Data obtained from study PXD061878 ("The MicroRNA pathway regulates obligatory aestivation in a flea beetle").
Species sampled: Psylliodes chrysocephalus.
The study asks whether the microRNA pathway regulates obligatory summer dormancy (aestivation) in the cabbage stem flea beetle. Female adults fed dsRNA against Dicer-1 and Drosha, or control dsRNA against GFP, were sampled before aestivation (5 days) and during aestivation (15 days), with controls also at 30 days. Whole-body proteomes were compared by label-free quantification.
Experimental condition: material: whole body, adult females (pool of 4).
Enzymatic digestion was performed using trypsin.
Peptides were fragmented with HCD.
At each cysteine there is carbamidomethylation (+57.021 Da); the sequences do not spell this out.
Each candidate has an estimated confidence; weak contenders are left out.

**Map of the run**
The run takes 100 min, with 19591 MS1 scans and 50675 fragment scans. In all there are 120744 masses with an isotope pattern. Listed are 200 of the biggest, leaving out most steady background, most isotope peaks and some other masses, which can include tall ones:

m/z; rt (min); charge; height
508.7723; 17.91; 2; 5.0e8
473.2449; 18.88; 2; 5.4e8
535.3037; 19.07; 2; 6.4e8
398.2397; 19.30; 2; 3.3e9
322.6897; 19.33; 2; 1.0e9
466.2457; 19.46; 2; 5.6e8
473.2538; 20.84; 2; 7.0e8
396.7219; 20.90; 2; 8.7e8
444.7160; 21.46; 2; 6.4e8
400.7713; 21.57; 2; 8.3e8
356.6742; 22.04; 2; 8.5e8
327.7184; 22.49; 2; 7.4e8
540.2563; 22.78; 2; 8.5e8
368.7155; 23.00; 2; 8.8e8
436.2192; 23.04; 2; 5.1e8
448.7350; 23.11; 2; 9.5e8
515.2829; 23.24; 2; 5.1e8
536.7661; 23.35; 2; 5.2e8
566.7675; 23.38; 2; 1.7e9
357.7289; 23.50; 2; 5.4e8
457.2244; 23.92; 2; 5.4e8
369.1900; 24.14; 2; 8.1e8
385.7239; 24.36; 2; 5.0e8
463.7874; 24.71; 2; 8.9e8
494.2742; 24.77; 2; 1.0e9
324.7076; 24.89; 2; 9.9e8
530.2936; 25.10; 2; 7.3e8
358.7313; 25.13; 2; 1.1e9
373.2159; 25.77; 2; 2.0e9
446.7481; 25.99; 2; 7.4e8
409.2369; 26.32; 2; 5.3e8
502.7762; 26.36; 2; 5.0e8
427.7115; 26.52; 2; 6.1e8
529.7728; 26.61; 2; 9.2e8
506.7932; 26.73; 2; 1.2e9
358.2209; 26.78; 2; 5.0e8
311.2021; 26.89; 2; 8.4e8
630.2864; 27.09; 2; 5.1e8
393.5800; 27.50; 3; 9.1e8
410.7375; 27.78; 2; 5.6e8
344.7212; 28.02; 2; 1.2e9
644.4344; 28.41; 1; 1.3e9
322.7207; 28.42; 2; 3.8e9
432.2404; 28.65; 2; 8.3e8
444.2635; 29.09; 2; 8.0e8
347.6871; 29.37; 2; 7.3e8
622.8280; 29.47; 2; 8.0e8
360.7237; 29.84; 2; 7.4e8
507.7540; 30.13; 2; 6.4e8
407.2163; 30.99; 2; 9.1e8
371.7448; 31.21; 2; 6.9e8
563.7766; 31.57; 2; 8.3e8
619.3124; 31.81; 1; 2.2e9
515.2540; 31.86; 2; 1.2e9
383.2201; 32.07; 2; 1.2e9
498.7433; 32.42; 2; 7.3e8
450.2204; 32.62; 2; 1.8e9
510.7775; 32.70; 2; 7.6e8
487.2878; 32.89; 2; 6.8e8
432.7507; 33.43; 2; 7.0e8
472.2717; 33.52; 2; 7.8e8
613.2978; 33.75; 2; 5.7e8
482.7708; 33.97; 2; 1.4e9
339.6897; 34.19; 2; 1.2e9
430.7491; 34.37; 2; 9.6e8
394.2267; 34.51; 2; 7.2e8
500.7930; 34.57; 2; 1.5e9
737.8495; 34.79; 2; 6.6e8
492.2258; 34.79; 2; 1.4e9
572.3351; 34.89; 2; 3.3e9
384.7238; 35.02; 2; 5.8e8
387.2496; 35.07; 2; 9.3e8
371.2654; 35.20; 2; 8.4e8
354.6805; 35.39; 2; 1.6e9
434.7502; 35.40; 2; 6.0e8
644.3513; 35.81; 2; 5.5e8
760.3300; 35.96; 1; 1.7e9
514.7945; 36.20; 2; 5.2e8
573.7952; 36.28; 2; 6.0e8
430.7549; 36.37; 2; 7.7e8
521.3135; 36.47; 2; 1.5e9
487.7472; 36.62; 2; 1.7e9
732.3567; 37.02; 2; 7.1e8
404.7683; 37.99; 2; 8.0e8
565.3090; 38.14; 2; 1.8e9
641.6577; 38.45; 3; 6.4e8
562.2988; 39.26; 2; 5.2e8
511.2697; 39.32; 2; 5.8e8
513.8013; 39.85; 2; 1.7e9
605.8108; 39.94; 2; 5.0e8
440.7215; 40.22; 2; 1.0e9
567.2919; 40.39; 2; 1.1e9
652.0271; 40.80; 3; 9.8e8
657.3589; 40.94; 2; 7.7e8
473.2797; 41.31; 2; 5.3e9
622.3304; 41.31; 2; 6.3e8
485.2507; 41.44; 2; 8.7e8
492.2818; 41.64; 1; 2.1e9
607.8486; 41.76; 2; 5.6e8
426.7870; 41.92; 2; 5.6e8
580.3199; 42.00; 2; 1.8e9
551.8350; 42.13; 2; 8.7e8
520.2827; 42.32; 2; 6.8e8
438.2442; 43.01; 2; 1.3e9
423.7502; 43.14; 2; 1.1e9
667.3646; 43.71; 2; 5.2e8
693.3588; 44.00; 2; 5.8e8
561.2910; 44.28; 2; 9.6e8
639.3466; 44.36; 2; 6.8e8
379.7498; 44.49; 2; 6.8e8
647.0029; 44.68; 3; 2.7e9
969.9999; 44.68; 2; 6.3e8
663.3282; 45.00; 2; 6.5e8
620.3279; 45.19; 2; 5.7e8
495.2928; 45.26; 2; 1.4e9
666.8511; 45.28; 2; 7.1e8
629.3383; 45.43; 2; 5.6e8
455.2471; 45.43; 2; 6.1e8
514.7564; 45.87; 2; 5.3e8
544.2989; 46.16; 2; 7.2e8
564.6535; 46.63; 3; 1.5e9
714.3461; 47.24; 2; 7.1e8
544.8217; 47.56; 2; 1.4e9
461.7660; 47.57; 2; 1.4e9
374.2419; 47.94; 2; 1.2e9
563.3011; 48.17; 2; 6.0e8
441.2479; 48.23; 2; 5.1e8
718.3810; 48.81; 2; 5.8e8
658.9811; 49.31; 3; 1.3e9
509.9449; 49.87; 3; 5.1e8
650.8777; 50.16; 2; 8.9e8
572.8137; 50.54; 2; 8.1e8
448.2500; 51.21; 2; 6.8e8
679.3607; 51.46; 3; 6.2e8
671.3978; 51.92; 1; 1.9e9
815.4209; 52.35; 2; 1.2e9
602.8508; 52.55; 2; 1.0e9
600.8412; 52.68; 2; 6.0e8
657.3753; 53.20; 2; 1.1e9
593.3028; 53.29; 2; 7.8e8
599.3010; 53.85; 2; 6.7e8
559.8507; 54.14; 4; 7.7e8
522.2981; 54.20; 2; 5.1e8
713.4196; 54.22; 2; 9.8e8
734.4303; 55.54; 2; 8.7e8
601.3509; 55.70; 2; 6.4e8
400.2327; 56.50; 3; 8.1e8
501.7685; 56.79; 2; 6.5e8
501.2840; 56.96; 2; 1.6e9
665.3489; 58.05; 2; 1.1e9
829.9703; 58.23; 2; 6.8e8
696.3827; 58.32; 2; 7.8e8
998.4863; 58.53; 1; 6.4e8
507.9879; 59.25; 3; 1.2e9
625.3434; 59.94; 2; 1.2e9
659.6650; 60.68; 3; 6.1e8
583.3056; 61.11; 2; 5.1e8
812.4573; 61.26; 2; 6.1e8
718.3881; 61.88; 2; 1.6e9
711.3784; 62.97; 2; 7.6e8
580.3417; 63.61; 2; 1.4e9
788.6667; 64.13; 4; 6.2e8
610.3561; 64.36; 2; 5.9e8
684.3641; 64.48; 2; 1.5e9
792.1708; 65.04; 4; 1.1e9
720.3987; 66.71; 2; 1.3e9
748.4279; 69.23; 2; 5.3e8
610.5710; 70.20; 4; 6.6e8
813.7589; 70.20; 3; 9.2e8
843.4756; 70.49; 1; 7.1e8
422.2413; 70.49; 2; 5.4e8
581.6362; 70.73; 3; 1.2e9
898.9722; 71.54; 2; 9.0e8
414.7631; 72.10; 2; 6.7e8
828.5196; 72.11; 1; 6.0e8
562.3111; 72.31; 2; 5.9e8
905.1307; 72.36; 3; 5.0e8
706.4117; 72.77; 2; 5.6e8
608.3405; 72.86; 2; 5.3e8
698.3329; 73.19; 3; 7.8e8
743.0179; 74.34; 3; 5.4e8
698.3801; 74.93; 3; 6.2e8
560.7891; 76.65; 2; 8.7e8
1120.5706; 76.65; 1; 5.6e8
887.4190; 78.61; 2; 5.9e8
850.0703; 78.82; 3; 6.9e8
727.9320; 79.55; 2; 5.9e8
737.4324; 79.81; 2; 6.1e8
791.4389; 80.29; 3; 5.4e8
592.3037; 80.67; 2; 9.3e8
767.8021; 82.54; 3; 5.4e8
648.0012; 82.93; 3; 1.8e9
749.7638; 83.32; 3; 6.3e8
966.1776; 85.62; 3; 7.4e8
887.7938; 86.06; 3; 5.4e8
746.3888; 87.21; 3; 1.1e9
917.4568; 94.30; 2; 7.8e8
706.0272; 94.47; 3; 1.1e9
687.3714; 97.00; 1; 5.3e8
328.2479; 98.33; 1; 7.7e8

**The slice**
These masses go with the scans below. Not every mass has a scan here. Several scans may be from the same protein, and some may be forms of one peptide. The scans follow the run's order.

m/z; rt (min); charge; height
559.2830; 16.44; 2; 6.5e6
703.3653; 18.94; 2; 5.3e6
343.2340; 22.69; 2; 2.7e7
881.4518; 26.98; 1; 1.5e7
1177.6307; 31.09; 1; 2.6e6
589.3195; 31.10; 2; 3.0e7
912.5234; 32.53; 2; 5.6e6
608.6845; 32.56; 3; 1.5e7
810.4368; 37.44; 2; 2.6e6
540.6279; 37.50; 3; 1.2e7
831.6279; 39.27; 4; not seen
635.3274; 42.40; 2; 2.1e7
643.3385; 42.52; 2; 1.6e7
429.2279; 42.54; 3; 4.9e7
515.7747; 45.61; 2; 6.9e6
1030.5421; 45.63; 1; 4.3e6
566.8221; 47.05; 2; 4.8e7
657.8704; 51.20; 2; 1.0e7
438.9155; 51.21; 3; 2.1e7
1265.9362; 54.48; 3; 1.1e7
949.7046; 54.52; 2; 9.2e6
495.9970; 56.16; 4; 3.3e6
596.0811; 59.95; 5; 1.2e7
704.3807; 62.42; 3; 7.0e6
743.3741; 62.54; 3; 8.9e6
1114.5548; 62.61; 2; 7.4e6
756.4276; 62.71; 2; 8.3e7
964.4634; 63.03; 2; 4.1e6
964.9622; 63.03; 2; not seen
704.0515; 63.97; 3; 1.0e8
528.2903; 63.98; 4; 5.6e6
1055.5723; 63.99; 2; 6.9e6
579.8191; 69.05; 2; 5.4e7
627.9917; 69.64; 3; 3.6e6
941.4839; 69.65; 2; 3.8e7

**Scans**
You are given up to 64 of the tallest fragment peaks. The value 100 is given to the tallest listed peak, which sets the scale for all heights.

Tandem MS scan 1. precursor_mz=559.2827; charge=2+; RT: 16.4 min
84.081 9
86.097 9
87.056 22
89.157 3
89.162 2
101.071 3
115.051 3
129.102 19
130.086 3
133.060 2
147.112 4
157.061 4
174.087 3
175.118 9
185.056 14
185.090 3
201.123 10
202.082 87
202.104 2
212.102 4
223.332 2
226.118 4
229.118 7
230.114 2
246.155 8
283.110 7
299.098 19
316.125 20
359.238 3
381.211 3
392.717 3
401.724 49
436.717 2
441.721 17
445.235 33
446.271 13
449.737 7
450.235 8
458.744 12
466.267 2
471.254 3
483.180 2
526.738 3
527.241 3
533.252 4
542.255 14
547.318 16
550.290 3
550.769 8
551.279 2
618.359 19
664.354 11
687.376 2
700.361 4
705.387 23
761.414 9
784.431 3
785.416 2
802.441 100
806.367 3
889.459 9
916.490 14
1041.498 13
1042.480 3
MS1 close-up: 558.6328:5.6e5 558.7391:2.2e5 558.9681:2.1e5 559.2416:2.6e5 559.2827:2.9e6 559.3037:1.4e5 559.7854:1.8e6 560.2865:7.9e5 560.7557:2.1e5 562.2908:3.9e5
Identified fragments: 175.12 y1; 246.16 y2; 359.24 y3; 446.27 y4; 547.32 y5; 618.36 y6; 705.39 y7; 802.44 y8; 401.72 y8++; 916.49 y9; 458.74 y9++; 202.08 b2; 316.13 b3; 687.38 y7-H2O; 784.43 y8-H2O; 785.42 y8-NH3; 392.72 y8-H2O++; 449.74 y9-H2O++; 450.24 y9-NH3++; 185.06 b2-NH3; 299.10 b3-NH3; 483.18 b5-NH3; 174.09 a2; 550.77 precursor-NH3++; 185.09 int. PS; 201.12 int. SL; 212.10 int. NP; 86.10 imm(L/I); 87.06 imm(N)
Matches: {"SNNPSATSLAR": "99%"}

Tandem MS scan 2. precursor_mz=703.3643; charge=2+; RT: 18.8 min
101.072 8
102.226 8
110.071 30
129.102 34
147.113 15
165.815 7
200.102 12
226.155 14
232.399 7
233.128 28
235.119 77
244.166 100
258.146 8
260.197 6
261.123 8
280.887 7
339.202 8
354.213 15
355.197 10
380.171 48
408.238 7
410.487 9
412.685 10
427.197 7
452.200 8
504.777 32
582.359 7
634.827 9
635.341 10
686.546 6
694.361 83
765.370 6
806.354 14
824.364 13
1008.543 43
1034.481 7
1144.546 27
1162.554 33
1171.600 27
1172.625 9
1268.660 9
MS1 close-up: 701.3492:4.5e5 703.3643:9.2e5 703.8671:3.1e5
Identified fragments: 147.11 y1; 244.17 y2; 582.36 y5; 1008.54 y9; 504.78 y9++; 1171.60 y10; 1268.66 y11; 634.83 y11++; 235.12 b2; 824.36 b7; 412.69 b7++; 1162.55 b10; 129.10 y1-H2O; 226.16 y2-H2O; 354.21 y3-H2O; 355.20 y3-NH3; 380.17 b3-H2O; 806.35 b7-H2O; 1144.55 b10-H2O; 694.36 precursor-H2O++; 233.13 int. PY-CO; 261.12 int. PY; 339.20 int. PIQ; 101.07 imm(Q); 110.07 imm(H)
Matches: {"HPYPNTNPIQPK": "99%"}

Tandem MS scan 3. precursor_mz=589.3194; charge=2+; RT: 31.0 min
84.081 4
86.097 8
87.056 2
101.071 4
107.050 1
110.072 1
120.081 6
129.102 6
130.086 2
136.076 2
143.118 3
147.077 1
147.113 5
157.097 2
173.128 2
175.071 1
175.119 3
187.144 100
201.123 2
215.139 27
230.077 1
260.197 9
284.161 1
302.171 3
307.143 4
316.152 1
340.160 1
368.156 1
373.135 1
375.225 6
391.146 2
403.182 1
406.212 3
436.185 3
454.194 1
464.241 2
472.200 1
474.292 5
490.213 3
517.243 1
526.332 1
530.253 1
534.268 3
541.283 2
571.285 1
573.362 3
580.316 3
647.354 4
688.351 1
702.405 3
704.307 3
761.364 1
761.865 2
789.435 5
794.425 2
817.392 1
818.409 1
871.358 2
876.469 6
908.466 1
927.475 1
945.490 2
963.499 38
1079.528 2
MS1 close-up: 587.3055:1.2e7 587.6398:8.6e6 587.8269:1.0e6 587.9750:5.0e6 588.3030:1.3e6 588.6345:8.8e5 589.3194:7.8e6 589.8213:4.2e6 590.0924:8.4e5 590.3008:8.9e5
Identified fragments: 147.11 y1; 260.20 y2; 375.23 y3; 474.29 y4; 573.36 y5; 702.41 y6; 789.44 y7; 876.47 y8; 963.50 y9; 215.14 b2; 302.17 b3; 129.10 y1-H2O; 130.09 y1-NH3; 945.49 y9-H2O; 284.16 b3-H2O; 187.14 a2; 580.32 precursor-H2O++; 147.08 int. SS-CO; 173.13 int. LS-CO; 175.07 int. SS; 201.12 int. LS; 316.15 int. SEV; 391.15 int. SSSE; 403.18 int. SSEV; 84.08 imm(K-NH3); 86.10 imm(L/I)
Matches: {"TLSSSEVVDLK": "99%"}

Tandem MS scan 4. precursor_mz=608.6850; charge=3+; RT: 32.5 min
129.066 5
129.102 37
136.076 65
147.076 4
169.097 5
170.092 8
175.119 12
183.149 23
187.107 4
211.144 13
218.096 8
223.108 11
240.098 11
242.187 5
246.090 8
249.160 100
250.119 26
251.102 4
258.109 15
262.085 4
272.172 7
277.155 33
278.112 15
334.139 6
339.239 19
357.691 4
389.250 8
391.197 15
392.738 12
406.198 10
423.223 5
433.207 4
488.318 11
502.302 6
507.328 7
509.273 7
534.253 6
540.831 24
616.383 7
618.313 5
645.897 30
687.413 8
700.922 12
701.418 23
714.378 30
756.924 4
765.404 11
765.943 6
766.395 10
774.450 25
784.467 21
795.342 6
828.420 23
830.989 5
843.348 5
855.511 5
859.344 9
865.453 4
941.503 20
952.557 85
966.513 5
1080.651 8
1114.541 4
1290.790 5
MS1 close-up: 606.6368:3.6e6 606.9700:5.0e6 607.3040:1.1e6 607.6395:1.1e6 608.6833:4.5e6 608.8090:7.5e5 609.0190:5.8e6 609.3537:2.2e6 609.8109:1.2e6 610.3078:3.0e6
Identified fragments: 175.12 y1; 389.25 y3; 488.32 y4; 616.38 y5; 687.41 y6; 784.47 y7; 392.74 y7++; 855.51 y8; 952.56 y9; 1080.65 y10; 540.83 y10++; 1290.79 y12; 645.90 y12++; 774.45 y14++; 830.99 y15++; 277.16 b2; 406.20 b3; 534.25 b4; 700.92 y13-H2O++; 701.42 y13-NH3++; 765.94 y14-NH3++; 249.16 a2; 169.10 int. PA; 183.15 int. PI-CO; 211.14 int. PI; 240.10 int. EQ-H2O; 242.19 int. IK; 258.11 int. EQ; 339.24 int. PIK; 507.33 int. PIKPA; 136.08 imm(Y)
Matches: {"YIEQPIKPAPAQVTIR": "99%"}

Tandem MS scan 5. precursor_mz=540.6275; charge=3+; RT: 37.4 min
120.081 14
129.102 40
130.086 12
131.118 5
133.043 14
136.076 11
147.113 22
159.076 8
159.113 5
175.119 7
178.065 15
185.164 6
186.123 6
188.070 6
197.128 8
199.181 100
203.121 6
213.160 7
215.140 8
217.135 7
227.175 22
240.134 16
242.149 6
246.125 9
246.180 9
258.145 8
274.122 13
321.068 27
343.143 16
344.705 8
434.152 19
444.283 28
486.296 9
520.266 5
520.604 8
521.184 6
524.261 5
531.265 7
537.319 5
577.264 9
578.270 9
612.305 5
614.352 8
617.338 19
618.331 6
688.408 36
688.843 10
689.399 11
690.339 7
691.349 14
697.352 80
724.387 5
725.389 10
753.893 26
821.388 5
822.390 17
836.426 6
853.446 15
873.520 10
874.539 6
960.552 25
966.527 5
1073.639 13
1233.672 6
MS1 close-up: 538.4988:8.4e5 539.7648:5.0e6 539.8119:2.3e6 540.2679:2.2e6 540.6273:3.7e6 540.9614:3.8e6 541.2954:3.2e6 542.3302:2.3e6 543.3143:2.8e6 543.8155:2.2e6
Identified fragments: 147.11 y1; 246.18 y2; 444.28 y4; 688.41 y6; 344.71 y6++; 873.52 y8; 960.55 y9; 1073.64 y10; 537.32 y10++; 1233.67 y11; 617.34 y11++; 697.35 y12++; 753.89 y13++; 227.18 b2; 129.10 y1-H2O; 130.09 y1-NH3; 688.84 y12-NH3++; 199.18 a2; 186.12 int. GK; 240.13 int. LSG-H2O; 246.13 int. LC-CO; 258.15 int. LSG; 274.12 int. LC; 321.07 int. CC; 434.15 int. LCC; 521.18 int. CCLS; 120.08 imm(F); 133.04 imm(C(cam))
Matches: {"LLCCLSGKPFPTVK": "99%"}

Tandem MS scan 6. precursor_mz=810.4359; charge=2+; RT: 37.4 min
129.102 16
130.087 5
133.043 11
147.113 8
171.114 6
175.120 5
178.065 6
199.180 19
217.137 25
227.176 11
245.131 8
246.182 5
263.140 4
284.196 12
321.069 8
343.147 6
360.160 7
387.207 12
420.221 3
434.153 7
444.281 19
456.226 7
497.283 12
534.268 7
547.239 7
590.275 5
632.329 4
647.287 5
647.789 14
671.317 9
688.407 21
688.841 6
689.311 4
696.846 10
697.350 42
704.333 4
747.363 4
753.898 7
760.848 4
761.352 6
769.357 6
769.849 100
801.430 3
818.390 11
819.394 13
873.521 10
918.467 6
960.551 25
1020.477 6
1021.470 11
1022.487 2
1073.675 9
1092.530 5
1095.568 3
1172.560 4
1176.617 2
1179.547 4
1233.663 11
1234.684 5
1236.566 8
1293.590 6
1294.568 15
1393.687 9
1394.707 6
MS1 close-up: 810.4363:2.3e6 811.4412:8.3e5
Same neutral mass as scan 5, at another charge and at about the same time. Recurring here: that scan's y2, y4, y6, y8, y9, y11, y12++ and y13++.
Identified fragments: 147.11 y1; 246.18 y2; 444.28 y4; 688.41 y6; 873.52 y8; 960.55 y9; 1233.66 y11; 1393.69 y12; 697.35 y12++; 753.90 y13++; 227.18 b2; 387.21 b3; 547.24 b4; 747.36 b6; 129.10 y1-H2O; 130.09 y1-NH3; 688.84 y12-NH3++; 199.18 a2; 801.43 precursor-H2O++; 434.15 int. LCC; 133.04 imm(C(cam))
Matches: {"LLCCLSGKPFPTVK": "99%"}

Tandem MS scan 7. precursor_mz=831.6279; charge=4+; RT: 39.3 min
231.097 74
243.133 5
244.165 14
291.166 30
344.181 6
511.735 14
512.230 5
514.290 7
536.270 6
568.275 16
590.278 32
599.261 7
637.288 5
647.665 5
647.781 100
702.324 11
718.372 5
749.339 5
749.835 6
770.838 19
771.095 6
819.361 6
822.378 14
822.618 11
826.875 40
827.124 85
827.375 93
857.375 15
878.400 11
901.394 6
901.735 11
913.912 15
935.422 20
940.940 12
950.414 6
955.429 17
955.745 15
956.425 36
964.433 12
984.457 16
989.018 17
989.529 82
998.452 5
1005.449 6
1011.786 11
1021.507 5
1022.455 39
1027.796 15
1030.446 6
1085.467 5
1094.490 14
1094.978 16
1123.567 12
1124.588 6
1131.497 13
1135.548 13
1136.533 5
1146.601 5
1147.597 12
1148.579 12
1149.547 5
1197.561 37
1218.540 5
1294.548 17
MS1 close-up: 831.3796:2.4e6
Identified fragments: 291.17 y3; 590.28 y6; 718.37 y7; 878.40 y8; 935.42 y9; 1022.46 y10; 511.74 y10++; 1135.55 y11; 568.28 y11++; 940.94 y18++; 984.46 y19++; 702.32 y20+++; 901.39 y25+++; 955.75 y26+++; 998.45 y27+++; 243.13 b2; 1131.50 b9; 1218.54 b10; 857.38 b15++; 913.91 b16++; 964.43 b17++; 1094.49 b19++; 955.43 b17-H2O++; 1085.47 b19-H2O++; 1294.55 b23-NH3++; 826.88 precursor-H2O++++; 827.12 precursor-NH3++++; 827.38 precursor-NH3++++ 13C; 901.74 y25+++ 13C
Matches: {"ELSKYEYSMSHSDGVITMEISGCKPSDSGK picked at isotope +1": "99%"}

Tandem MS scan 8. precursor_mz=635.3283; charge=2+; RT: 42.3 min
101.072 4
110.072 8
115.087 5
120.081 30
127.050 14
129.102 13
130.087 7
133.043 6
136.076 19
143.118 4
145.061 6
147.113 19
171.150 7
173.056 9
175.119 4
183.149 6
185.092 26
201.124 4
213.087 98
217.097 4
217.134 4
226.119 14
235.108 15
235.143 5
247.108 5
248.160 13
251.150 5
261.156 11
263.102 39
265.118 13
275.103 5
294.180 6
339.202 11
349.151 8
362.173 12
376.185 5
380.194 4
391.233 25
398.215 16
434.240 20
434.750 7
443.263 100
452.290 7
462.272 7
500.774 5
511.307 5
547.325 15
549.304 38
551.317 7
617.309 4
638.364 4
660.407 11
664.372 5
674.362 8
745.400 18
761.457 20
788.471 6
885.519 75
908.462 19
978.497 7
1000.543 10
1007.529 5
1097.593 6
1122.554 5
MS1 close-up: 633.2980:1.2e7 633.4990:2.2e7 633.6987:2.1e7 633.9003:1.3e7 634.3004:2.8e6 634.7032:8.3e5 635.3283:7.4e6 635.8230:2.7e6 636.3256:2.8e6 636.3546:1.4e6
Identified fragments: 147.11 y1; 248.16 y2; 434.24 y3; 547.33 y4; 660.41 y5; 788.47 y6; 885.52 y7; 443.26 y7++; 1000.54 y8; 500.77 y8++; 1097.59 y9; 549.30 y9++; 173.06 b2; 129.10 y1-H2O; 130.09 y1-NH3; 434.75 y7-NH3++; 145.06 a2; 339.20 int. PQI; 452.29 int. PQII; 638.36 int. PQIIW; 101.07 imm(Q)
Matches: {"GDPDPQIIWTK": "99%"}

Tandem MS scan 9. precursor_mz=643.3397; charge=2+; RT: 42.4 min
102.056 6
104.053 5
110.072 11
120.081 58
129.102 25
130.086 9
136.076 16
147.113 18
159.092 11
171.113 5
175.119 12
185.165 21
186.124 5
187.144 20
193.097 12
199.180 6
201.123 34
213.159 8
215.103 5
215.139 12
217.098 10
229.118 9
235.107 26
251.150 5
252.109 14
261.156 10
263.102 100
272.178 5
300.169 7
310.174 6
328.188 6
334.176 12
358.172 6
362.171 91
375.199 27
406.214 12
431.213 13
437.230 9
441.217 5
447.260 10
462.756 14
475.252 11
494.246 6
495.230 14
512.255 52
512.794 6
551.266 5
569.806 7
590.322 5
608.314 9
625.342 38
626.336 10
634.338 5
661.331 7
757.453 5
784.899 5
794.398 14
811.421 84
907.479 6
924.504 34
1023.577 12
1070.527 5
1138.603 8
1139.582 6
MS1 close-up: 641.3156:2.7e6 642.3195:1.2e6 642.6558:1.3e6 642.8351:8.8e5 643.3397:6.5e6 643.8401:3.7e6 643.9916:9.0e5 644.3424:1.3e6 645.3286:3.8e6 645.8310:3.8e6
Identified fragments: 147.11 y1; 261.16 y2; 375.20 y3; 512.26 y4; 625.34 y5; 811.42 y6; 406.21 y6++; 924.50 y7; 462.76 y7++; 1023.58 y8; 1138.60 y9; 569.81 y9++; 263.10 b2; 362.17 b3; 475.25 b4; 661.33 b5; 129.10 y1-H2O; 130.09 y1-NH3; 358.17 y3-NH3; 494.25 y4-H2O; 495.23 y4-NH3; 608.31 y5-NH3; 794.40 y6-NH3; 907.48 y7-NH3; 235.11 a2; 334.18 a3; 447.26 a4; 634.34 precursor-H2O++; 185.17 int. VI-CO; 213.16 int. VI; 215.10 int. DV; 251.15 int. LH; 252.11 int. HN; 272.18 int. IW-CO; 300.17 int. IW; 328.19 int. DVI; 437.23 int. WLH; 110.07 imm(H); 120.08 imm(F); 159.09 imm(W)
Matches: {"FDVIWLHNNK": "99%"}

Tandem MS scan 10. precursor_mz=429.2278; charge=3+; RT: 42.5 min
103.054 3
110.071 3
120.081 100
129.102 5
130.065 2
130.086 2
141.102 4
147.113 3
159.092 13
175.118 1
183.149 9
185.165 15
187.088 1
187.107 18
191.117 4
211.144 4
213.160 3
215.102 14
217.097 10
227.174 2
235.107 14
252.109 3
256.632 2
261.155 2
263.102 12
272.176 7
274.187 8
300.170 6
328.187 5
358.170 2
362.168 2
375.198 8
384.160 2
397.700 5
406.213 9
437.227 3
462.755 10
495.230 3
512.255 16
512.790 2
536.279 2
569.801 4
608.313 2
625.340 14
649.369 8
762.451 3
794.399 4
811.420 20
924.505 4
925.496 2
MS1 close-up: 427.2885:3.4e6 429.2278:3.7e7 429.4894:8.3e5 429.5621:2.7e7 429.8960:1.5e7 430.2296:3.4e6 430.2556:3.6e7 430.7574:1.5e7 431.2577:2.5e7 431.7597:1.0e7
Same neutral mass as scan 9, in a different charge state and at about the same time. Shared peaks include that scan's y3, y4, y5, y6, y6++, y7, y7++ and y9++.
Identified fragments: 147.11 y1; 261.16 y2; 375.20 y3; 512.26 y4; 256.63 y4++; 625.34 y5; 811.42 y6; 406.21 y6++; 924.51 y7; 462.76 y7++; 569.80 y9++; 263.10 b2; 362.17 b3; 129.10 y1-H2O; 130.09 y1-NH3; 358.17 y3-NH3; 495.23 y4-NH3; 608.31 y5-NH3; 794.40 y6-NH3; 397.70 y6-NH3++; 235.11 a2; 185.17 int. VI-CO; 187.11 int. DV-CO; 213.16 int. VI; 215.10 int. DV; 252.11 int. HN; 272.18 int. IW-CO; 300.17 int. IW; 328.19 int. DVI; 437.23 int. WLH; 110.07 imm(H); 120.08 imm(F); 159.09 imm(W)
Matches: {"FDVIWLHNNK": "99%"}

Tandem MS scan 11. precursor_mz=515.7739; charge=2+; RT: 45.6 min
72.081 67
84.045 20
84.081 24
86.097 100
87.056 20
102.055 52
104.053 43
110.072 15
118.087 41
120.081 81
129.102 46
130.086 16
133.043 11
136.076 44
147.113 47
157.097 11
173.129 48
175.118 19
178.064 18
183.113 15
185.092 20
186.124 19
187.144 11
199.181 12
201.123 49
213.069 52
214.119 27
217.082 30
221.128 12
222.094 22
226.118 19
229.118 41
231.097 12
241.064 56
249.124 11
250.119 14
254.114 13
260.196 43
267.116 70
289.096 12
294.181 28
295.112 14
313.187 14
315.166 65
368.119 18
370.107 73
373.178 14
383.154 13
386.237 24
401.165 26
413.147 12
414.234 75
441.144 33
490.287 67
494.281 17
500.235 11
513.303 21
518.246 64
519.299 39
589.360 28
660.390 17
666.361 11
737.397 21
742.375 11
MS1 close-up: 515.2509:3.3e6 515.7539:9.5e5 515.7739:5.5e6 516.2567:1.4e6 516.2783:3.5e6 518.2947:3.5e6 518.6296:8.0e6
Identified fragments: 118.09 y1; 518.25 y5; 201.12 b2; 315.17 b3; 414.23 b4; 513.30 b5; 229.12 y2-H2O; 500.24 y5-H2O; 183.11 b2-H2O; 173.13 a2; 386.24 a4; 313.19 int. NVV; 401.17 int. PSSE; 72.08 imm(V); 84.05 imm(E-H2O); 86.10 imm(L/I); 87.06 imm(N); 102.06 imm(E)
Matches: {"SLNVVPSSEV": "99%"}

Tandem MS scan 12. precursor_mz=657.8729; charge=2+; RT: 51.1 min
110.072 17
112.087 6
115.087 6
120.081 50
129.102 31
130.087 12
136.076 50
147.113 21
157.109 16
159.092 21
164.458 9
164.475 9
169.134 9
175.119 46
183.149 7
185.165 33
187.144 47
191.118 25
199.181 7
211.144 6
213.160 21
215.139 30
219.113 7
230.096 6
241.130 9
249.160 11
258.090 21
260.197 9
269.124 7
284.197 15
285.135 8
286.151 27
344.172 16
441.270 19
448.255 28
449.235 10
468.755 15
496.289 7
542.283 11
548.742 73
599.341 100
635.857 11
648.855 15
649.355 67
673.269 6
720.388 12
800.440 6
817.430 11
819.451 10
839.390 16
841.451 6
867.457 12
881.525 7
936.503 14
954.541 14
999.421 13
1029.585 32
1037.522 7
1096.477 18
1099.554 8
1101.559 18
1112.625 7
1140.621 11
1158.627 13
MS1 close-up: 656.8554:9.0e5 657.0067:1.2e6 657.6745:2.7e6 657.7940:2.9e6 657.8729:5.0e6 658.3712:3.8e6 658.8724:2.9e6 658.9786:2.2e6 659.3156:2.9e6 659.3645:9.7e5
Identified fragments: 175.12 y1; 819.45 y6; 1029.59 y8; 1158.63 y9; 286.15 b2; 496.29 b4; 841.45 b7; 954.54 b8; 1140.62 b9; 157.11 y1-H2O; 344.17 y2-NH3; 269.12 b2-NH3; 1112.63 a9; 649.36 precursor-NH3++; 112.09 imm(R-NH3); 120.08 imm(F); 159.09 imm(W)
Matches: {"REPLPFTLWR": "99%"}

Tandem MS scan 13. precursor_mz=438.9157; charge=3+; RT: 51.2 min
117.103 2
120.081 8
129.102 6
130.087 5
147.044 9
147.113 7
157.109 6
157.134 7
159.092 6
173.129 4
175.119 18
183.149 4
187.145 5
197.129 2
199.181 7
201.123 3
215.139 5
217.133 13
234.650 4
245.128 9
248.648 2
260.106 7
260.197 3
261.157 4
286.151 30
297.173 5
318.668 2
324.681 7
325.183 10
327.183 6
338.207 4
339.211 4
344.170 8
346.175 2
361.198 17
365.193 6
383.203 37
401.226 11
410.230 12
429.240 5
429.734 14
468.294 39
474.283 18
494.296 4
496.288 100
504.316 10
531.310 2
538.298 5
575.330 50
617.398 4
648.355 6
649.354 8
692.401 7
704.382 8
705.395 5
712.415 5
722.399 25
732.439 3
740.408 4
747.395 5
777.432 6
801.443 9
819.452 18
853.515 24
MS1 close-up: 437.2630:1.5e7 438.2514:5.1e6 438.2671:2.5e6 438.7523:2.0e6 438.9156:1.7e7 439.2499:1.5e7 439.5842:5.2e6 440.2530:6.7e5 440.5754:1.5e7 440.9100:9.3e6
The same neutral mass as scan 12, at another charge and at about the same time. Shared peaks include scan 12's b2, b4, y1 and y6.
Identified fragments: 175.12 y1; 361.20 y2; 474.28 y3; 575.33 y4; 722.40 y5; 819.45 y6; 410.23 y6++; 286.15 b2; 383.20 b3; 496.29 b4; 248.65 b4++; 297.17 b5++; 740.41 b6; 157.11 y1-H2O; 344.17 y2-NH3; 704.38 y5-H2O; 801.44 y6-H2O; 401.23 y6-H2O++; 365.19 b3-H2O; 468.29 a4; 712.42 a6; 187.15 int. TL-CO; 197.13 int. TL-H2O; 215.14 int. TL; 217.13 int. PF-CO; 245.13 int. PF; 346.18 int. PFT; 120.08 imm(F); 159.09 imm(W)
Matches: {"REPLPFTLWR": "99%"}

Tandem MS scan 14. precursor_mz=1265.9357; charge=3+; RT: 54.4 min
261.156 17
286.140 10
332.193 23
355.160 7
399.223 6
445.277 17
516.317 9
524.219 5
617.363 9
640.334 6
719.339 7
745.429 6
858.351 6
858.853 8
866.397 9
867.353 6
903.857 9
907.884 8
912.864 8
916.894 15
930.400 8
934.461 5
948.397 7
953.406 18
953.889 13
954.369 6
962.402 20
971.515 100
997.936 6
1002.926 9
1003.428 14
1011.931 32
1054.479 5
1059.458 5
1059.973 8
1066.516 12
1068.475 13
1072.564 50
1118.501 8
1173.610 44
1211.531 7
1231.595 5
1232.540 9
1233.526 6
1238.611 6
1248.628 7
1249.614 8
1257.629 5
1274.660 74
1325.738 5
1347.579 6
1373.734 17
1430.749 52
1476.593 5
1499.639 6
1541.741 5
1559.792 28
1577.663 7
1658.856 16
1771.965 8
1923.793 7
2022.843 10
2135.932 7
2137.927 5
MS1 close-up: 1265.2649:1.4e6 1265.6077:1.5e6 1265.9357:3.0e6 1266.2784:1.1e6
Identified fragments: 261.16 y2; 332.19 y3; 445.28 y4; 516.32 y5; 617.36 y6; 745.43 y7; 971.52 y9; 1072.56 y10; 1173.61 y11; 1274.66 y12; 1373.73 y13; 1430.75 y14; 1559.79 y15; 1658.86 y16; 1771.97 y17; 524.22 b4; 1232.54 b11; 1347.58 b12; 1476.59 b13; 1577.66 b14; 912.86 b16++; 1923.79 b17; 962.40 b17++; 2022.84 b18; 1011.93 b18++; 2135.93 b19; 1068.48 b19++; 1257.63 y12-NH3; 903.86 b16-H2O++; 953.89 b17-NH3++; 1002.93 b18-H2O++; 1003.43 b18-NH3++; 1059.46 b19-H2O++; 286.14 int. VEG; 355.16 int. PEQ; 399.22 int. IVEG; 640.33 int. PEQTAL
Matches: {"YTCVATNEHGVDETSCVVIVEGVTTTPEQTALANK picked at isotope +2": "99%"}

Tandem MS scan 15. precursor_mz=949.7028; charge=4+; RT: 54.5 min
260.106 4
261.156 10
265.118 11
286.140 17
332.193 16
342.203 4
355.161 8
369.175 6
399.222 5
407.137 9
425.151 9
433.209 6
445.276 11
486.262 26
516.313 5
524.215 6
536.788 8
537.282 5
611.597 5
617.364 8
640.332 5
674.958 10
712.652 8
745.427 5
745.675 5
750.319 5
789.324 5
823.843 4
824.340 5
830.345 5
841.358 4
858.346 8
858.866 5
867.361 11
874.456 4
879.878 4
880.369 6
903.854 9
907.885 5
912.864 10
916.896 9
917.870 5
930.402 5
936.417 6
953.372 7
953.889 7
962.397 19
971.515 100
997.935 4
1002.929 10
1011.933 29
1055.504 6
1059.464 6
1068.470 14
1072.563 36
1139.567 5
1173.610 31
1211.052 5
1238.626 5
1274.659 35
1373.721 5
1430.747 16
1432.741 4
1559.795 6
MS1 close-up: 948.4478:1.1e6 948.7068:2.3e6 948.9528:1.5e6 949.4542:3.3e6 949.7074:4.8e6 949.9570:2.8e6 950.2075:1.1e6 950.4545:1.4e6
Identified fragments: 261.16 y2; 332.19 y3; 445.28 y4; 516.31 y5; 617.36 y6; 745.43 y7; 874.46 y8; 971.52 y9; 486.26 y9++; 1072.56 y10; 536.79 y10++; 1173.61 y11; 1274.66 y12; 1373.72 y13; 1430.75 y14; 1559.80 y15; 265.12 b2; 425.15 b3; 524.22 b4; 789.32 b14++; 912.86 b16++; 962.40 b17++; 1011.93 b18++; 1068.47 b19++; 1211.05 b22++; 407.14 b3-H2O; 823.84 b15-H2O++; 824.34 b15-NH3++; 903.85 b16-H2O++; 953.89 b17-NH3++; 1002.93 b18-H2O++; 1059.46 b19-H2O++; 260.11 int. CV; 286.14 int. VEG; 342.20 int. IVE; 355.16 int. PEQ; 399.22 int. IVEG; 640.33 int. PEQTAL
Matches: {"YTCVATNEHGVDETSCVVIVEGVTTTPEQTALANK picked at isotope +2": "99%"}

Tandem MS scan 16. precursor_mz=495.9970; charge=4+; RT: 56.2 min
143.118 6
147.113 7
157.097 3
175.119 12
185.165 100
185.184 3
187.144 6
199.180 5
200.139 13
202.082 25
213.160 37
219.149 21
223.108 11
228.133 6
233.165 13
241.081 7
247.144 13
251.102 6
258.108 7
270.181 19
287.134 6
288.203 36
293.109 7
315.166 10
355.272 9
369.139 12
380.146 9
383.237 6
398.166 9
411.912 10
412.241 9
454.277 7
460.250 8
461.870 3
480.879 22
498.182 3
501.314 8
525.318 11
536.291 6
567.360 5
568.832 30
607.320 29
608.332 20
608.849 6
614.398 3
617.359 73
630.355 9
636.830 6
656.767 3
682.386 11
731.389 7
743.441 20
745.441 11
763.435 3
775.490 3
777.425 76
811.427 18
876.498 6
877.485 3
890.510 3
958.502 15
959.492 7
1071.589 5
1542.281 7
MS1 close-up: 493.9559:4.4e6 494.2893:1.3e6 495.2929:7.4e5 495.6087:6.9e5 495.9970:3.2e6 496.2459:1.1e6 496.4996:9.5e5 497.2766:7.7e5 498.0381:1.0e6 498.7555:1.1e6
Identified fragments: 175.12 y1; 525.32 y8++; 568.83 y9++; 617.36 y10++; 411.91 y10+++; 608.85 y10-NH3++; 241.08 b2-H2O; 369.14 b3-H2O; 498.18 b4-H2O
Matches: {"EEQECAPSFTFLLRPR picked at isotope +1": "85%"}

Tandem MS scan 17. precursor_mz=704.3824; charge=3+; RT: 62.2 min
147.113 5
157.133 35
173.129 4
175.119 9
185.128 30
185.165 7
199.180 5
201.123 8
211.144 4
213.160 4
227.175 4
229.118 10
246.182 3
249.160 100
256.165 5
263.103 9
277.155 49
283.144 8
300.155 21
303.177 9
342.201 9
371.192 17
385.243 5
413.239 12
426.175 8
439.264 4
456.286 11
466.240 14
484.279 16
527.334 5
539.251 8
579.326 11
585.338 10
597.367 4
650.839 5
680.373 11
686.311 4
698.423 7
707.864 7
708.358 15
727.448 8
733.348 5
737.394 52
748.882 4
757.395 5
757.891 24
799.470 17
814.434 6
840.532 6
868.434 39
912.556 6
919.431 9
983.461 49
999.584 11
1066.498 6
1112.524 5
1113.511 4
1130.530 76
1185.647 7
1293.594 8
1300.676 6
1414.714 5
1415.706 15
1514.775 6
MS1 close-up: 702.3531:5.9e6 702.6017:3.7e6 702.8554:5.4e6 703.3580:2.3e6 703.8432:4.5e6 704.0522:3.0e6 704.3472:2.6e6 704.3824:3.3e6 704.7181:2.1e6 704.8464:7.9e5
Identified fragments: 147.11 y1; 246.18 y2; 585.34 y5; 698.42 y6; 799.47 y7; 912.56 y8; 999.58 y9; 1185.65 y11; 1300.68 y12; 650.84 y12++; 1415.71 y13; 708.36 y13++; 1514.78 y14; 757.89 y14++; 814.43 y15++; 185.13 b2; 256.17 b3; 371.19 b4; 484.28 b5; 597.37 b6; 748.88 y14-H2O++; 157.13 a2; 456.29 a5; 300.16 int. LAD; 342.20 int. DLI; 413.24 int. LADL
Matches: {"ALADLIVN(deam)DGESLTLTTHVK": "99%"}

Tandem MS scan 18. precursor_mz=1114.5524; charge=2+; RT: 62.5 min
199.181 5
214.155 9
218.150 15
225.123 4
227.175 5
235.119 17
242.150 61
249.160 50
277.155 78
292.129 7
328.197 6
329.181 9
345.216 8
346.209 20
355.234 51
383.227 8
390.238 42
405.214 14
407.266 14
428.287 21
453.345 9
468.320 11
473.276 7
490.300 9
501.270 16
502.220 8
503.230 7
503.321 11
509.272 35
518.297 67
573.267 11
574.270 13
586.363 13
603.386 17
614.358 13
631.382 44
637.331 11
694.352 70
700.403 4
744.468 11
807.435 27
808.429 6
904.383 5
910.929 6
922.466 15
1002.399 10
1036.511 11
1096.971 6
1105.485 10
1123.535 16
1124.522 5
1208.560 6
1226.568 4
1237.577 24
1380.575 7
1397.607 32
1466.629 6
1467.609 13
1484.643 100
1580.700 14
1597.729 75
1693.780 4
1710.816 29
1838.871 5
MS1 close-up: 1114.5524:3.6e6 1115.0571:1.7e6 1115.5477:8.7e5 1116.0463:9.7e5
Identified fragments: 218.15 y2; 346.21 y3; 509.27 y4; 637.33 y5; 694.35 y6; 807.44 y7; 922.47 y8; 1036.51 y9; 1123.54 y10; 1237.58 y11; 1397.61 y12; 1484.64 y13; 1597.73 y14; 1710.82 y15; 1838.87 y16; 277.16 b2; 390.24 b3; 518.30 b4; 631.38 b5; 744.47 b6; 328.20 y3-H2O; 329.18 y3-NH3; 1380.58 y12-NH3; 1466.63 y13-H2O; 1467.61 y13-NH3; 1580.70 y14-NH3; 1693.78 y15-NH3; 910.93 y16-H2O++; 501.27 b4-NH3; 614.36 b5-NH3; 249.16 a2; 490.30 a4; 603.39 a5; 199.18 int. IL-CO; 214.16 int. LQ-CO; 227.18 int. IL; 242.15 int. LQ; 292.13 int. QY; 355.23 int. ILQ; 468.32 int. ILQI
Matches: {"YILQILSCNSNDIGQYQAK": "99%"}

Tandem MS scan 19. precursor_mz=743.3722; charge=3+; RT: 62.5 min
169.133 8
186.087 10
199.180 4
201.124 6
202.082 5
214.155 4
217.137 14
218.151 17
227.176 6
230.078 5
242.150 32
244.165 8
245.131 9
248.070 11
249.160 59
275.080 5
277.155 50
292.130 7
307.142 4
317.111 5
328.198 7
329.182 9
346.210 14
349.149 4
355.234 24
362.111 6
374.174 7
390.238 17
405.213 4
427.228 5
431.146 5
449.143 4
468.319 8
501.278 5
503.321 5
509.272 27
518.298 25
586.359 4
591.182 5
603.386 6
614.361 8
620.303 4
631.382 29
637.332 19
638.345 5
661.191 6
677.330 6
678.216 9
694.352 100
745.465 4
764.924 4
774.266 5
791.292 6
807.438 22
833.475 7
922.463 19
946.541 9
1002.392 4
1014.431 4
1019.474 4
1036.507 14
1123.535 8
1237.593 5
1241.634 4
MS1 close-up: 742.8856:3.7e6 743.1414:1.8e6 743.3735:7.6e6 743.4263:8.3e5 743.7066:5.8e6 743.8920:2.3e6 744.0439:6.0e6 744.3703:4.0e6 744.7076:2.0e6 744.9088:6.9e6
Same neutral mass as scan 18, at another charge and at about the same time. Recurring here: scan 18's y4, y5, y6, y7, y8, y9, y10 and y11.
Identified fragments: 218.15 y2; 346.21 y3; 509.27 y4; 637.33 y5; 694.35 y6; 807.44 y7; 922.46 y8; 1036.51 y9; 1123.54 y10; 1237.59 y11; 277.16 b2; 390.24 b3; 518.30 b4; 631.38 b5; 201.12 y2-NH3; 328.20 y3-H2O; 329.18 y3-NH3; 620.30 y5-NH3; 677.33 y6-NH3; 1019.47 y9-NH3; 614.36 b5-NH3; 249.16 a2; 603.39 a5; 186.09 int. GQ; 199.18 int. IL-CO; 202.08 int. NS; 214.16 int. LQ-CO; 227.18 int. IL; 230.08 int. ND; 242.15 int. LQ; 248.07 int. SC; 275.08 int. CN; 292.13 int. QY; 317.11 int. SND; 349.15 int. GQY; 355.23 int. ILQ; 362.11 int. SCN; 449.14 int. SCNS; 468.32 int. ILQI
Matches: {"YILQILSCNSNDIGQYQAK": "99%"}

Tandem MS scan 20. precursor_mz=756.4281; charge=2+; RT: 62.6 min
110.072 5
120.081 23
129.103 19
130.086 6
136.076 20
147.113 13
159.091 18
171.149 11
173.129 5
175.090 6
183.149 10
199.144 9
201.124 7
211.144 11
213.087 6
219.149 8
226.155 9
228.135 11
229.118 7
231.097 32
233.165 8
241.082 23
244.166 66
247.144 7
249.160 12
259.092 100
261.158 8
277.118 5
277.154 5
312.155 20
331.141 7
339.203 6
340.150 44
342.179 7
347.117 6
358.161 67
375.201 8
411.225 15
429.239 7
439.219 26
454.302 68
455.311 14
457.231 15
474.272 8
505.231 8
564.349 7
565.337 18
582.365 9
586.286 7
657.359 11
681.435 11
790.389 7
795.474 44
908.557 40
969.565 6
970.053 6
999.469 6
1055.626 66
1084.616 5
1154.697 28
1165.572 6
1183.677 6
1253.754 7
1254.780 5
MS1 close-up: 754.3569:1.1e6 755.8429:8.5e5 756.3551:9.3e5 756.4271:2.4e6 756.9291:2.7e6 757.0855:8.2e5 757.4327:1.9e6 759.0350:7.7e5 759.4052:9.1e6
Identified fragments: 147.11 y1; 244.17 y2; 454.30 y4; 582.37 y5; 681.44 y6; 795.47 y7; 908.56 y8; 1055.63 y9; 1154.70 y10; 1253.75 y11; 259.09 b2; 358.16 b3; 457.23 b4; 129.10 y1-H2O; 130.09 y1-NH3; 226.16 y2-H2O; 565.34 y5-NH3; 241.08 b2-H2O; 340.15 b3-H2O; 439.22 b4-H2O; 586.29 b5-H2O; 231.10 a2; 171.15 int. VV-CO; 183.15 int. PL-CO; 199.14 int. VV; 201.12 int. EV-CO; 211.14 int. PL; 219.15 int. VF-CO; 228.14 int. LN; 229.12 int. EV; 233.17 int. FL-CO; 247.14 int. VF; 261.16 int. FL; 339.20 int. QPL; 342.18 int. NVQ; 375.20 int. FLN; 474.27 int. VFLN; 120.08 imm(F)
Matches: {"EEVVFLNVQPLPK": "99%"}

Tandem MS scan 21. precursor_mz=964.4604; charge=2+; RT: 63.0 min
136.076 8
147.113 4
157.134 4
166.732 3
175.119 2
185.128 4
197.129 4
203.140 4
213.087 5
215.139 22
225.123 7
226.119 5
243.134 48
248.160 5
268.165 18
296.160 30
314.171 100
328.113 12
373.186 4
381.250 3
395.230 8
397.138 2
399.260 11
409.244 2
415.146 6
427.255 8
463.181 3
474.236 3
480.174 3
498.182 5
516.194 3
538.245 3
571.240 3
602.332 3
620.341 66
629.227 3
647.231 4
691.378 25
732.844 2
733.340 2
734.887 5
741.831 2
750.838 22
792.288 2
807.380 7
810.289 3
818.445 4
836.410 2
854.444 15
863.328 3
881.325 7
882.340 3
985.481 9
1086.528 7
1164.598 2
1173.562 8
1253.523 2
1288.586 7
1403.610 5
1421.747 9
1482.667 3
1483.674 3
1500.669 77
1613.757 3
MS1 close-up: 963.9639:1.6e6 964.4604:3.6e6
Identified fragments: 147.11 y1; 248.16 y2; 395.23 y3; 620.34 y5; 691.38 y6; 854.44 y7; 985.48 y8; 1086.53 y9; 1173.56 y10; 1288.59 y11; 1403.61 y12; 1500.67 y13; 750.84 y13++; 1613.76 y14; 807.38 y14++; 243.13 b2; 314.17 b3; 427.26 b4; 602.33 y5-H2O; 1482.67 y13-H2O; 741.83 y13-H2O++; 225.12 b2-H2O; 296.16 b3-H2O; 409.24 b4-H2O; 215.14 a2; 399.26 a4; 157.13 int. LA-CO; 185.13 int. LA; 213.09 int. PD; 226.12 int. PQ; 328.11 int. PDD; 373.19 int. PQF; 415.15 int. PDDS; 474.24 int. PQFT; 516.19 int. PDDST; 647.23 int. PDDSTM; 136.08 imm(Y); 1483.67 y13-H2O 13C
Matches: {"ELALPDDSTMYAPQFTK picked at isotope +1": "99%"}

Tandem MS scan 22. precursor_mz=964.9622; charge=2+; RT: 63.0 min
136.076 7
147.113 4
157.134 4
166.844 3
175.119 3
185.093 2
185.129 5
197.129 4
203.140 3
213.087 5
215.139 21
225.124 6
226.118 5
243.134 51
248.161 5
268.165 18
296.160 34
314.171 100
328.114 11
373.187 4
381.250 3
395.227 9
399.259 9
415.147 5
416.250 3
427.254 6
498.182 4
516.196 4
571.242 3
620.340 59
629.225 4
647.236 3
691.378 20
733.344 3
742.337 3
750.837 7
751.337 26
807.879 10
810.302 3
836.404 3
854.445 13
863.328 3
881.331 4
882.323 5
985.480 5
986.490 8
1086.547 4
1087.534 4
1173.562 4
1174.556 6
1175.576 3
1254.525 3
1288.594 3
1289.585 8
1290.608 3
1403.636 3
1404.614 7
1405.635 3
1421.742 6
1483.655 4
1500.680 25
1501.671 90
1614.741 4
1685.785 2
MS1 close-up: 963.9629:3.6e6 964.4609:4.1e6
Identified fragments: 147.11 y1; 248.16 y2; 395.23 y3; 620.34 y5; 691.38 y6; 854.45 y7; 985.48 y8; 1173.56 y10; 1288.59 y11; 1500.68 y13; 750.84 y13++; 243.13 b2; 314.17 b3; 427.25 b4; 1483.66 y13-NH3; 225.12 b2-H2O; 296.16 b3-H2O; 1289.59 b12-H2O; 215.14 a2; 399.26 a4; 157.13 int. LA-CO; 185.09 int. PD-CO; 185.13 int. LA; 213.09 int. PD; 226.12 int. PQ; 328.11 int. PDD; 373.19 int. PQF; 415.15 int. PDDS; 516.20 int. PDDST; 647.24 int. PDDSTM; 136.08 imm(Y); 751.34 y13++ 13C; 986.49 y8 13C; 1174.56 y10 13C; 1501.67 y13 13C
Matches: {"ELALPDDSTMYAPQFTK picked at isotope +2": "99%"}

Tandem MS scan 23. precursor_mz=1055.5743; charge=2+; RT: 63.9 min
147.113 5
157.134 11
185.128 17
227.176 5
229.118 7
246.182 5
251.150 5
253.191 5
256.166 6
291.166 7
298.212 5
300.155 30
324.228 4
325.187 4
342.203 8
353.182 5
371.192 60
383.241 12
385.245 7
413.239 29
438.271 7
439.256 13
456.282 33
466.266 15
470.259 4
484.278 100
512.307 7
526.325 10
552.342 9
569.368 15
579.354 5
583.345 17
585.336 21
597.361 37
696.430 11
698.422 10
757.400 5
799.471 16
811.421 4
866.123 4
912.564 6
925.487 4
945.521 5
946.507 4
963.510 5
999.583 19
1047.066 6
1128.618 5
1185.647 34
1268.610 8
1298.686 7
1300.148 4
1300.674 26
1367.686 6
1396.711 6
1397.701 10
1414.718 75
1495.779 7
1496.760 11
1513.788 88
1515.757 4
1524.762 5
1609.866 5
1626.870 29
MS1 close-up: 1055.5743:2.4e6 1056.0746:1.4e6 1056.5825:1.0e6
Relative to scan 17, this peptide measures about 0.99 Da lighter. Shared peaks include that scan's y2, y5, y6, y7, y8, y9, y11 and y12. Shifted by that mass, divided by the ion's charge: scan 17's y13 to 1414.72, y14 to 1513.79, y14++ to 757.40.
Identified fragments: 147.11 y1; 246.18 y2; 383.24 y3; 585.34 y5; 698.42 y6; 799.47 y7; 912.56 y8; 999.58 y9; 1128.62 y10; 1185.65 y11; 1300.67 y12; 1414.72 y13; 1513.79 y14; 757.40 y14++; 963.51 y18++; 185.13 b2; 256.17 b3; 371.19 b4; 484.28 b5; 597.36 b6; 696.43 b7; 1626.87 b16; 1396.71 y13-H2O; 1397.70 y13-NH3; 1495.78 y14-H2O; 1496.76 y14-NH3; 353.18 b4-H2O; 466.27 b5-H2O; 579.35 b6-H2O; 157.13 a2; 456.28 a5; 569.37 a6; 1047.07 precursor-NH3++; 227.18 int. LI; 229.12 int. DL; 300.16 int. LAD; 342.20 int. DLI; 413.24 int. LADL
Matches: {"ALADLIVNDGESLTLTTHVK": "99%"}

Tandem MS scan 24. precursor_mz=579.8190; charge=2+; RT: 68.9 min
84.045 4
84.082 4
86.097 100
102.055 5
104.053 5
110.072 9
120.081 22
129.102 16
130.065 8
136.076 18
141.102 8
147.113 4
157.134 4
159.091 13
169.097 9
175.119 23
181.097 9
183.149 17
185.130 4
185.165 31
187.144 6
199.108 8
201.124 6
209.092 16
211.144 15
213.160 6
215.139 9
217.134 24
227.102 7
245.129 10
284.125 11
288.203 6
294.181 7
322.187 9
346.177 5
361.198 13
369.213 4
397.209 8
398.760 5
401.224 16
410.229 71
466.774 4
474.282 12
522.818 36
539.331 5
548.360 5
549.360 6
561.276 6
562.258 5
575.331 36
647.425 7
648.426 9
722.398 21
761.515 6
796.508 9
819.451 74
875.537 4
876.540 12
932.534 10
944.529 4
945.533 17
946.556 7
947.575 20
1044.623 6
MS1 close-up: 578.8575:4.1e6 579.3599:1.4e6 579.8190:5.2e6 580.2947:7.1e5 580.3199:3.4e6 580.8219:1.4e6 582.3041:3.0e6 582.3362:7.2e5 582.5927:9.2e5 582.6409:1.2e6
Relative to scan 13, the neutral mass is about 156.10 Da lighter. Shared peaks include that scan's y1, y2, y3, y4, y5, y6 and y6++. Moved by the same mass: that scan's b3 to 227.10 (b2 here).
Identified fragments: 175.12 y1; 361.20 y2; 474.28 y3; 575.33 y4; 722.40 y5; 819.45 y6; 410.23 y6++; 932.53 y7; 466.77 y7++; 227.10 b2; 401.22 y6-H2O++; 209.09 b2-H2O; 102.06 a1; 199.11 a2; 183.15 int. PL-CO; 187.14 int. TL-CO; 211.14 int. PL; 215.14 int. TL; 217.13 int. PF-CO; 245.13 int. PF; 346.18 int. PFT; 84.05 imm(E-H2O); 86.10 imm(L/I); 120.08 imm(F); 159.09 imm(W)
Matches: {"EPLPFTLWR": "99%"}

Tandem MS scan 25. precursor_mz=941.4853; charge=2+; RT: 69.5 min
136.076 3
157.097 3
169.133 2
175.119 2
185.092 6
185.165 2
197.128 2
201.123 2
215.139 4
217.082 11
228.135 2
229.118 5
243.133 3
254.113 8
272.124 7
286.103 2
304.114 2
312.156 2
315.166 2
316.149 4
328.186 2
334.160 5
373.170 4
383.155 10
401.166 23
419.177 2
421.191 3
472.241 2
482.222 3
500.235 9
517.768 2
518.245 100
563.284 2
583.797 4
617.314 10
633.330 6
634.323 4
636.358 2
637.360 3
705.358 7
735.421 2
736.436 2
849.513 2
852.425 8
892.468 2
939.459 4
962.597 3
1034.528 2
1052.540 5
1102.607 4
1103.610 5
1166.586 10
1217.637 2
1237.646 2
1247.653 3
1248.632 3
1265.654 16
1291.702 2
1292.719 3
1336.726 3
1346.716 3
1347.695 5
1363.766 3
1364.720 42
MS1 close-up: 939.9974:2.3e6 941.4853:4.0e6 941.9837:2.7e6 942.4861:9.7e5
Compared with scan 11, the neutral mass is about 851.42 Da heavier. Shared peaks include scan 11's y5. Shifted by that mass: scan 11's b2 to 1052.54 (b10 here), b3 to 1166.59 (b11 here), b4 to 1265.65 (b12 here), b5 to 1364.72 (b13 here).
Identified fragments: 334.16 y3; 421.19 y4; 518.25 y5; 617.31 y6; 315.17 b3; 563.28 b5; 634.32 b6; 705.36 b7; 852.43 b8; 939.46 b9; 1052.54 b10; 1166.59 b11; 583.80 b11++; 1265.65 b12; 633.33 b12++; 1364.72 b13; 229.12 y2-H2O; 316.15 y3-H2O; 500.24 y5-H2O; 1034.53 b10-H2O; 517.77 b10-H2O++; 1247.65 b12-H2O; 1346.72 b13-H2O; 1347.70 b13-NH3; 1336.73 a13; 157.10 int. PS-CO; 169.13 int. VP-CO; 185.09 int. PS; 197.13 int. VP; 201.12 int. SL; 217.08 int. SE; 228.14 int. LN; 254.11 int. PSS-H2O; 272.12 int. PSS; 286.10 int. SSE-H2O; 304.11 int. SSE; 401.17 int. PSSE
Matches: {"KGETFAAFSLNVVPSSEV": "99%"}

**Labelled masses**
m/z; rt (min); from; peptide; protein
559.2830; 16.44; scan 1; SNNPSATSLAR; non-specific serine/threonine protein kinase (A0A9P0CR31)
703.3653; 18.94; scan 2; HPYPNTNPIQPK; non-specific serine/threonine protein kinase (A0A9P0CR31)
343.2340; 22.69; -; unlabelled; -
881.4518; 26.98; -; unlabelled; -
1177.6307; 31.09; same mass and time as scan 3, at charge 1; TLSSSEVVDLK; non-specific serine/threonine protein kinase (A0A9P0CR31)
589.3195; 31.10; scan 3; TLSSSEVVDLK; non-specific serine/threonine protein kinase (A0A9P0CR31)
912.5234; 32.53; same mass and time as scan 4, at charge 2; YIEQPIKPAPAQVTIR; non-specific serine/threonine protein kinase (A0A9P0CR31)
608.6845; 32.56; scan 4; YIEQPIKPAPAQVTIR; non-specific serine/threonine protein kinase (A0A9P0CR31)
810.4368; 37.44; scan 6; LLCCLSGKPFPTVK; non-specific serine/threonine protein kinase (A0A9P0CR31)
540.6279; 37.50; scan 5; LLCCLSGKPFPTVK; non-specific serine/threonine protein kinase (A0A9P0CR31)
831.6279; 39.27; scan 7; ELSKYEYSMSHSDGVITMEISGCKPSDSGK picked at isotope +1; non-specific serine/threonine protein kinase (A0A9P0CR31)
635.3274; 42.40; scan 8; GDPDPQIIWTK; non-specific serine/threonine protein kinase (A0A9P0CR31)
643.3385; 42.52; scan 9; FDVIWLHNNK; non-specific serine/threonine protein kinase (A0A9P0CR31)
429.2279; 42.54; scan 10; FDVIWLHNNK; non-specific serine/threonine protein kinase (A0A9P0CR31)
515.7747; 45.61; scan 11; SLNVVPSSEV; non-specific serine/threonine protein kinase (A0A9P0CR31)
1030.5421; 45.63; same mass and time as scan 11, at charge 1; SLNVVPSSEV; non-specific serine/threonine protein kinase (A0A9P0CR31)
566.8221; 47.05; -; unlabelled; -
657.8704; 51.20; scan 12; REPLPFTLWR; non-specific serine/threonine protein kinase (A0A9P0CR31)
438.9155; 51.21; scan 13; REPLPFTLWR; non-specific serine/threonine protein kinase (A0A9P0CR31)
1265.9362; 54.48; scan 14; YTCVATNEHGVDETSCVVIVEGVTTTPEQTALANK picked at isotope +2; non-specific serine/threonine protein kinase (A0A9P0CR31)
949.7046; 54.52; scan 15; YTCVATNEHGVDETSCVVIVEGVTTTPEQTALANK picked at isotope +2; non-specific serine/threonine protein kinase (A0A9P0CR31)
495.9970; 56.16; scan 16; EEQECAPSFTFLLRPR picked at isotope +1; non-specific serine/threonine protein kinase (A0A9P0CR31)
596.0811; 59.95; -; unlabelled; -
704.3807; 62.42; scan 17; ALADLIVN(deam)DGESLTLTTHVK; non-specific serine/threonine protein kinase (A0A9P0CR31)
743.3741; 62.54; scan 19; YILQILSCNSNDIGQYQAK; non-specific serine/threonine protein kinase (A0A9P0CR31)
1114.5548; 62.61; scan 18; YILQILSCNSNDIGQYQAK; non-specific serine/threonine protein kinase (A0A9P0CR31)
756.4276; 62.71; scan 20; EEVVFLNVQPLPK; non-specific serine/threonine protein kinase (A0A9P0CR31)
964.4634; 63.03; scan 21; ELALPDDSTMYAPQFTK picked at isotope +1; non-specific serine/threonine protein kinase (A0A9P0CR31)
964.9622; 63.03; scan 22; ELALPDDSTMYAPQFTK picked at isotope +2; non-specific serine/threonine protein kinase (A0A9P0CR31)
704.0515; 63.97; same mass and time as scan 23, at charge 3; ALADLIVNDGESLTLTTHVK; non-specific serine/threonine protein kinase (A0A9P0CR31)
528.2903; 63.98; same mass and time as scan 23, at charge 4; ALADLIVNDGESLTLTTHVK; non-specific serine/threonine protein kinase (A0A9P0CR31)
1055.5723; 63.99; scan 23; ALADLIVNDGESLTLTTHVK; non-specific serine/threonine protein kinase (A0A9P0CR31)
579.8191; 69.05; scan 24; EPLPFTLWR; non-specific serine/threonine protein kinase (A0A9P0CR31)
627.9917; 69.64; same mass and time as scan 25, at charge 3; KGETFAAFSLNVVPSSEV; non-specific serine/threonine protein kinase (A0A9P0CR31)
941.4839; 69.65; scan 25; KGETFAAFSLNVVPSSEV; non-specific serine/threonine protein kinase (A0A9P0CR31)

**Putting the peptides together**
- Scans 1, 2, 3, 4, 5, 6, 7, 8, 9, 10, 11, 12, 13, 14, 15, 16, 17, 18, 19, 20, 21, 22, 23, 24 and 25: 18 peptides of non-specific serine/threonine protein kinase (PSYICH_LOCUS4557, A0A9P0CR31). These scans cover residues 8349-8361, 8376-8401, 8411-8424, 8431-8495, 8504-8531, 8544-8554, 8590-8637, 8641-8651, 8739-8748, 8864-8882 and 8887-8904 of its 8904 residues.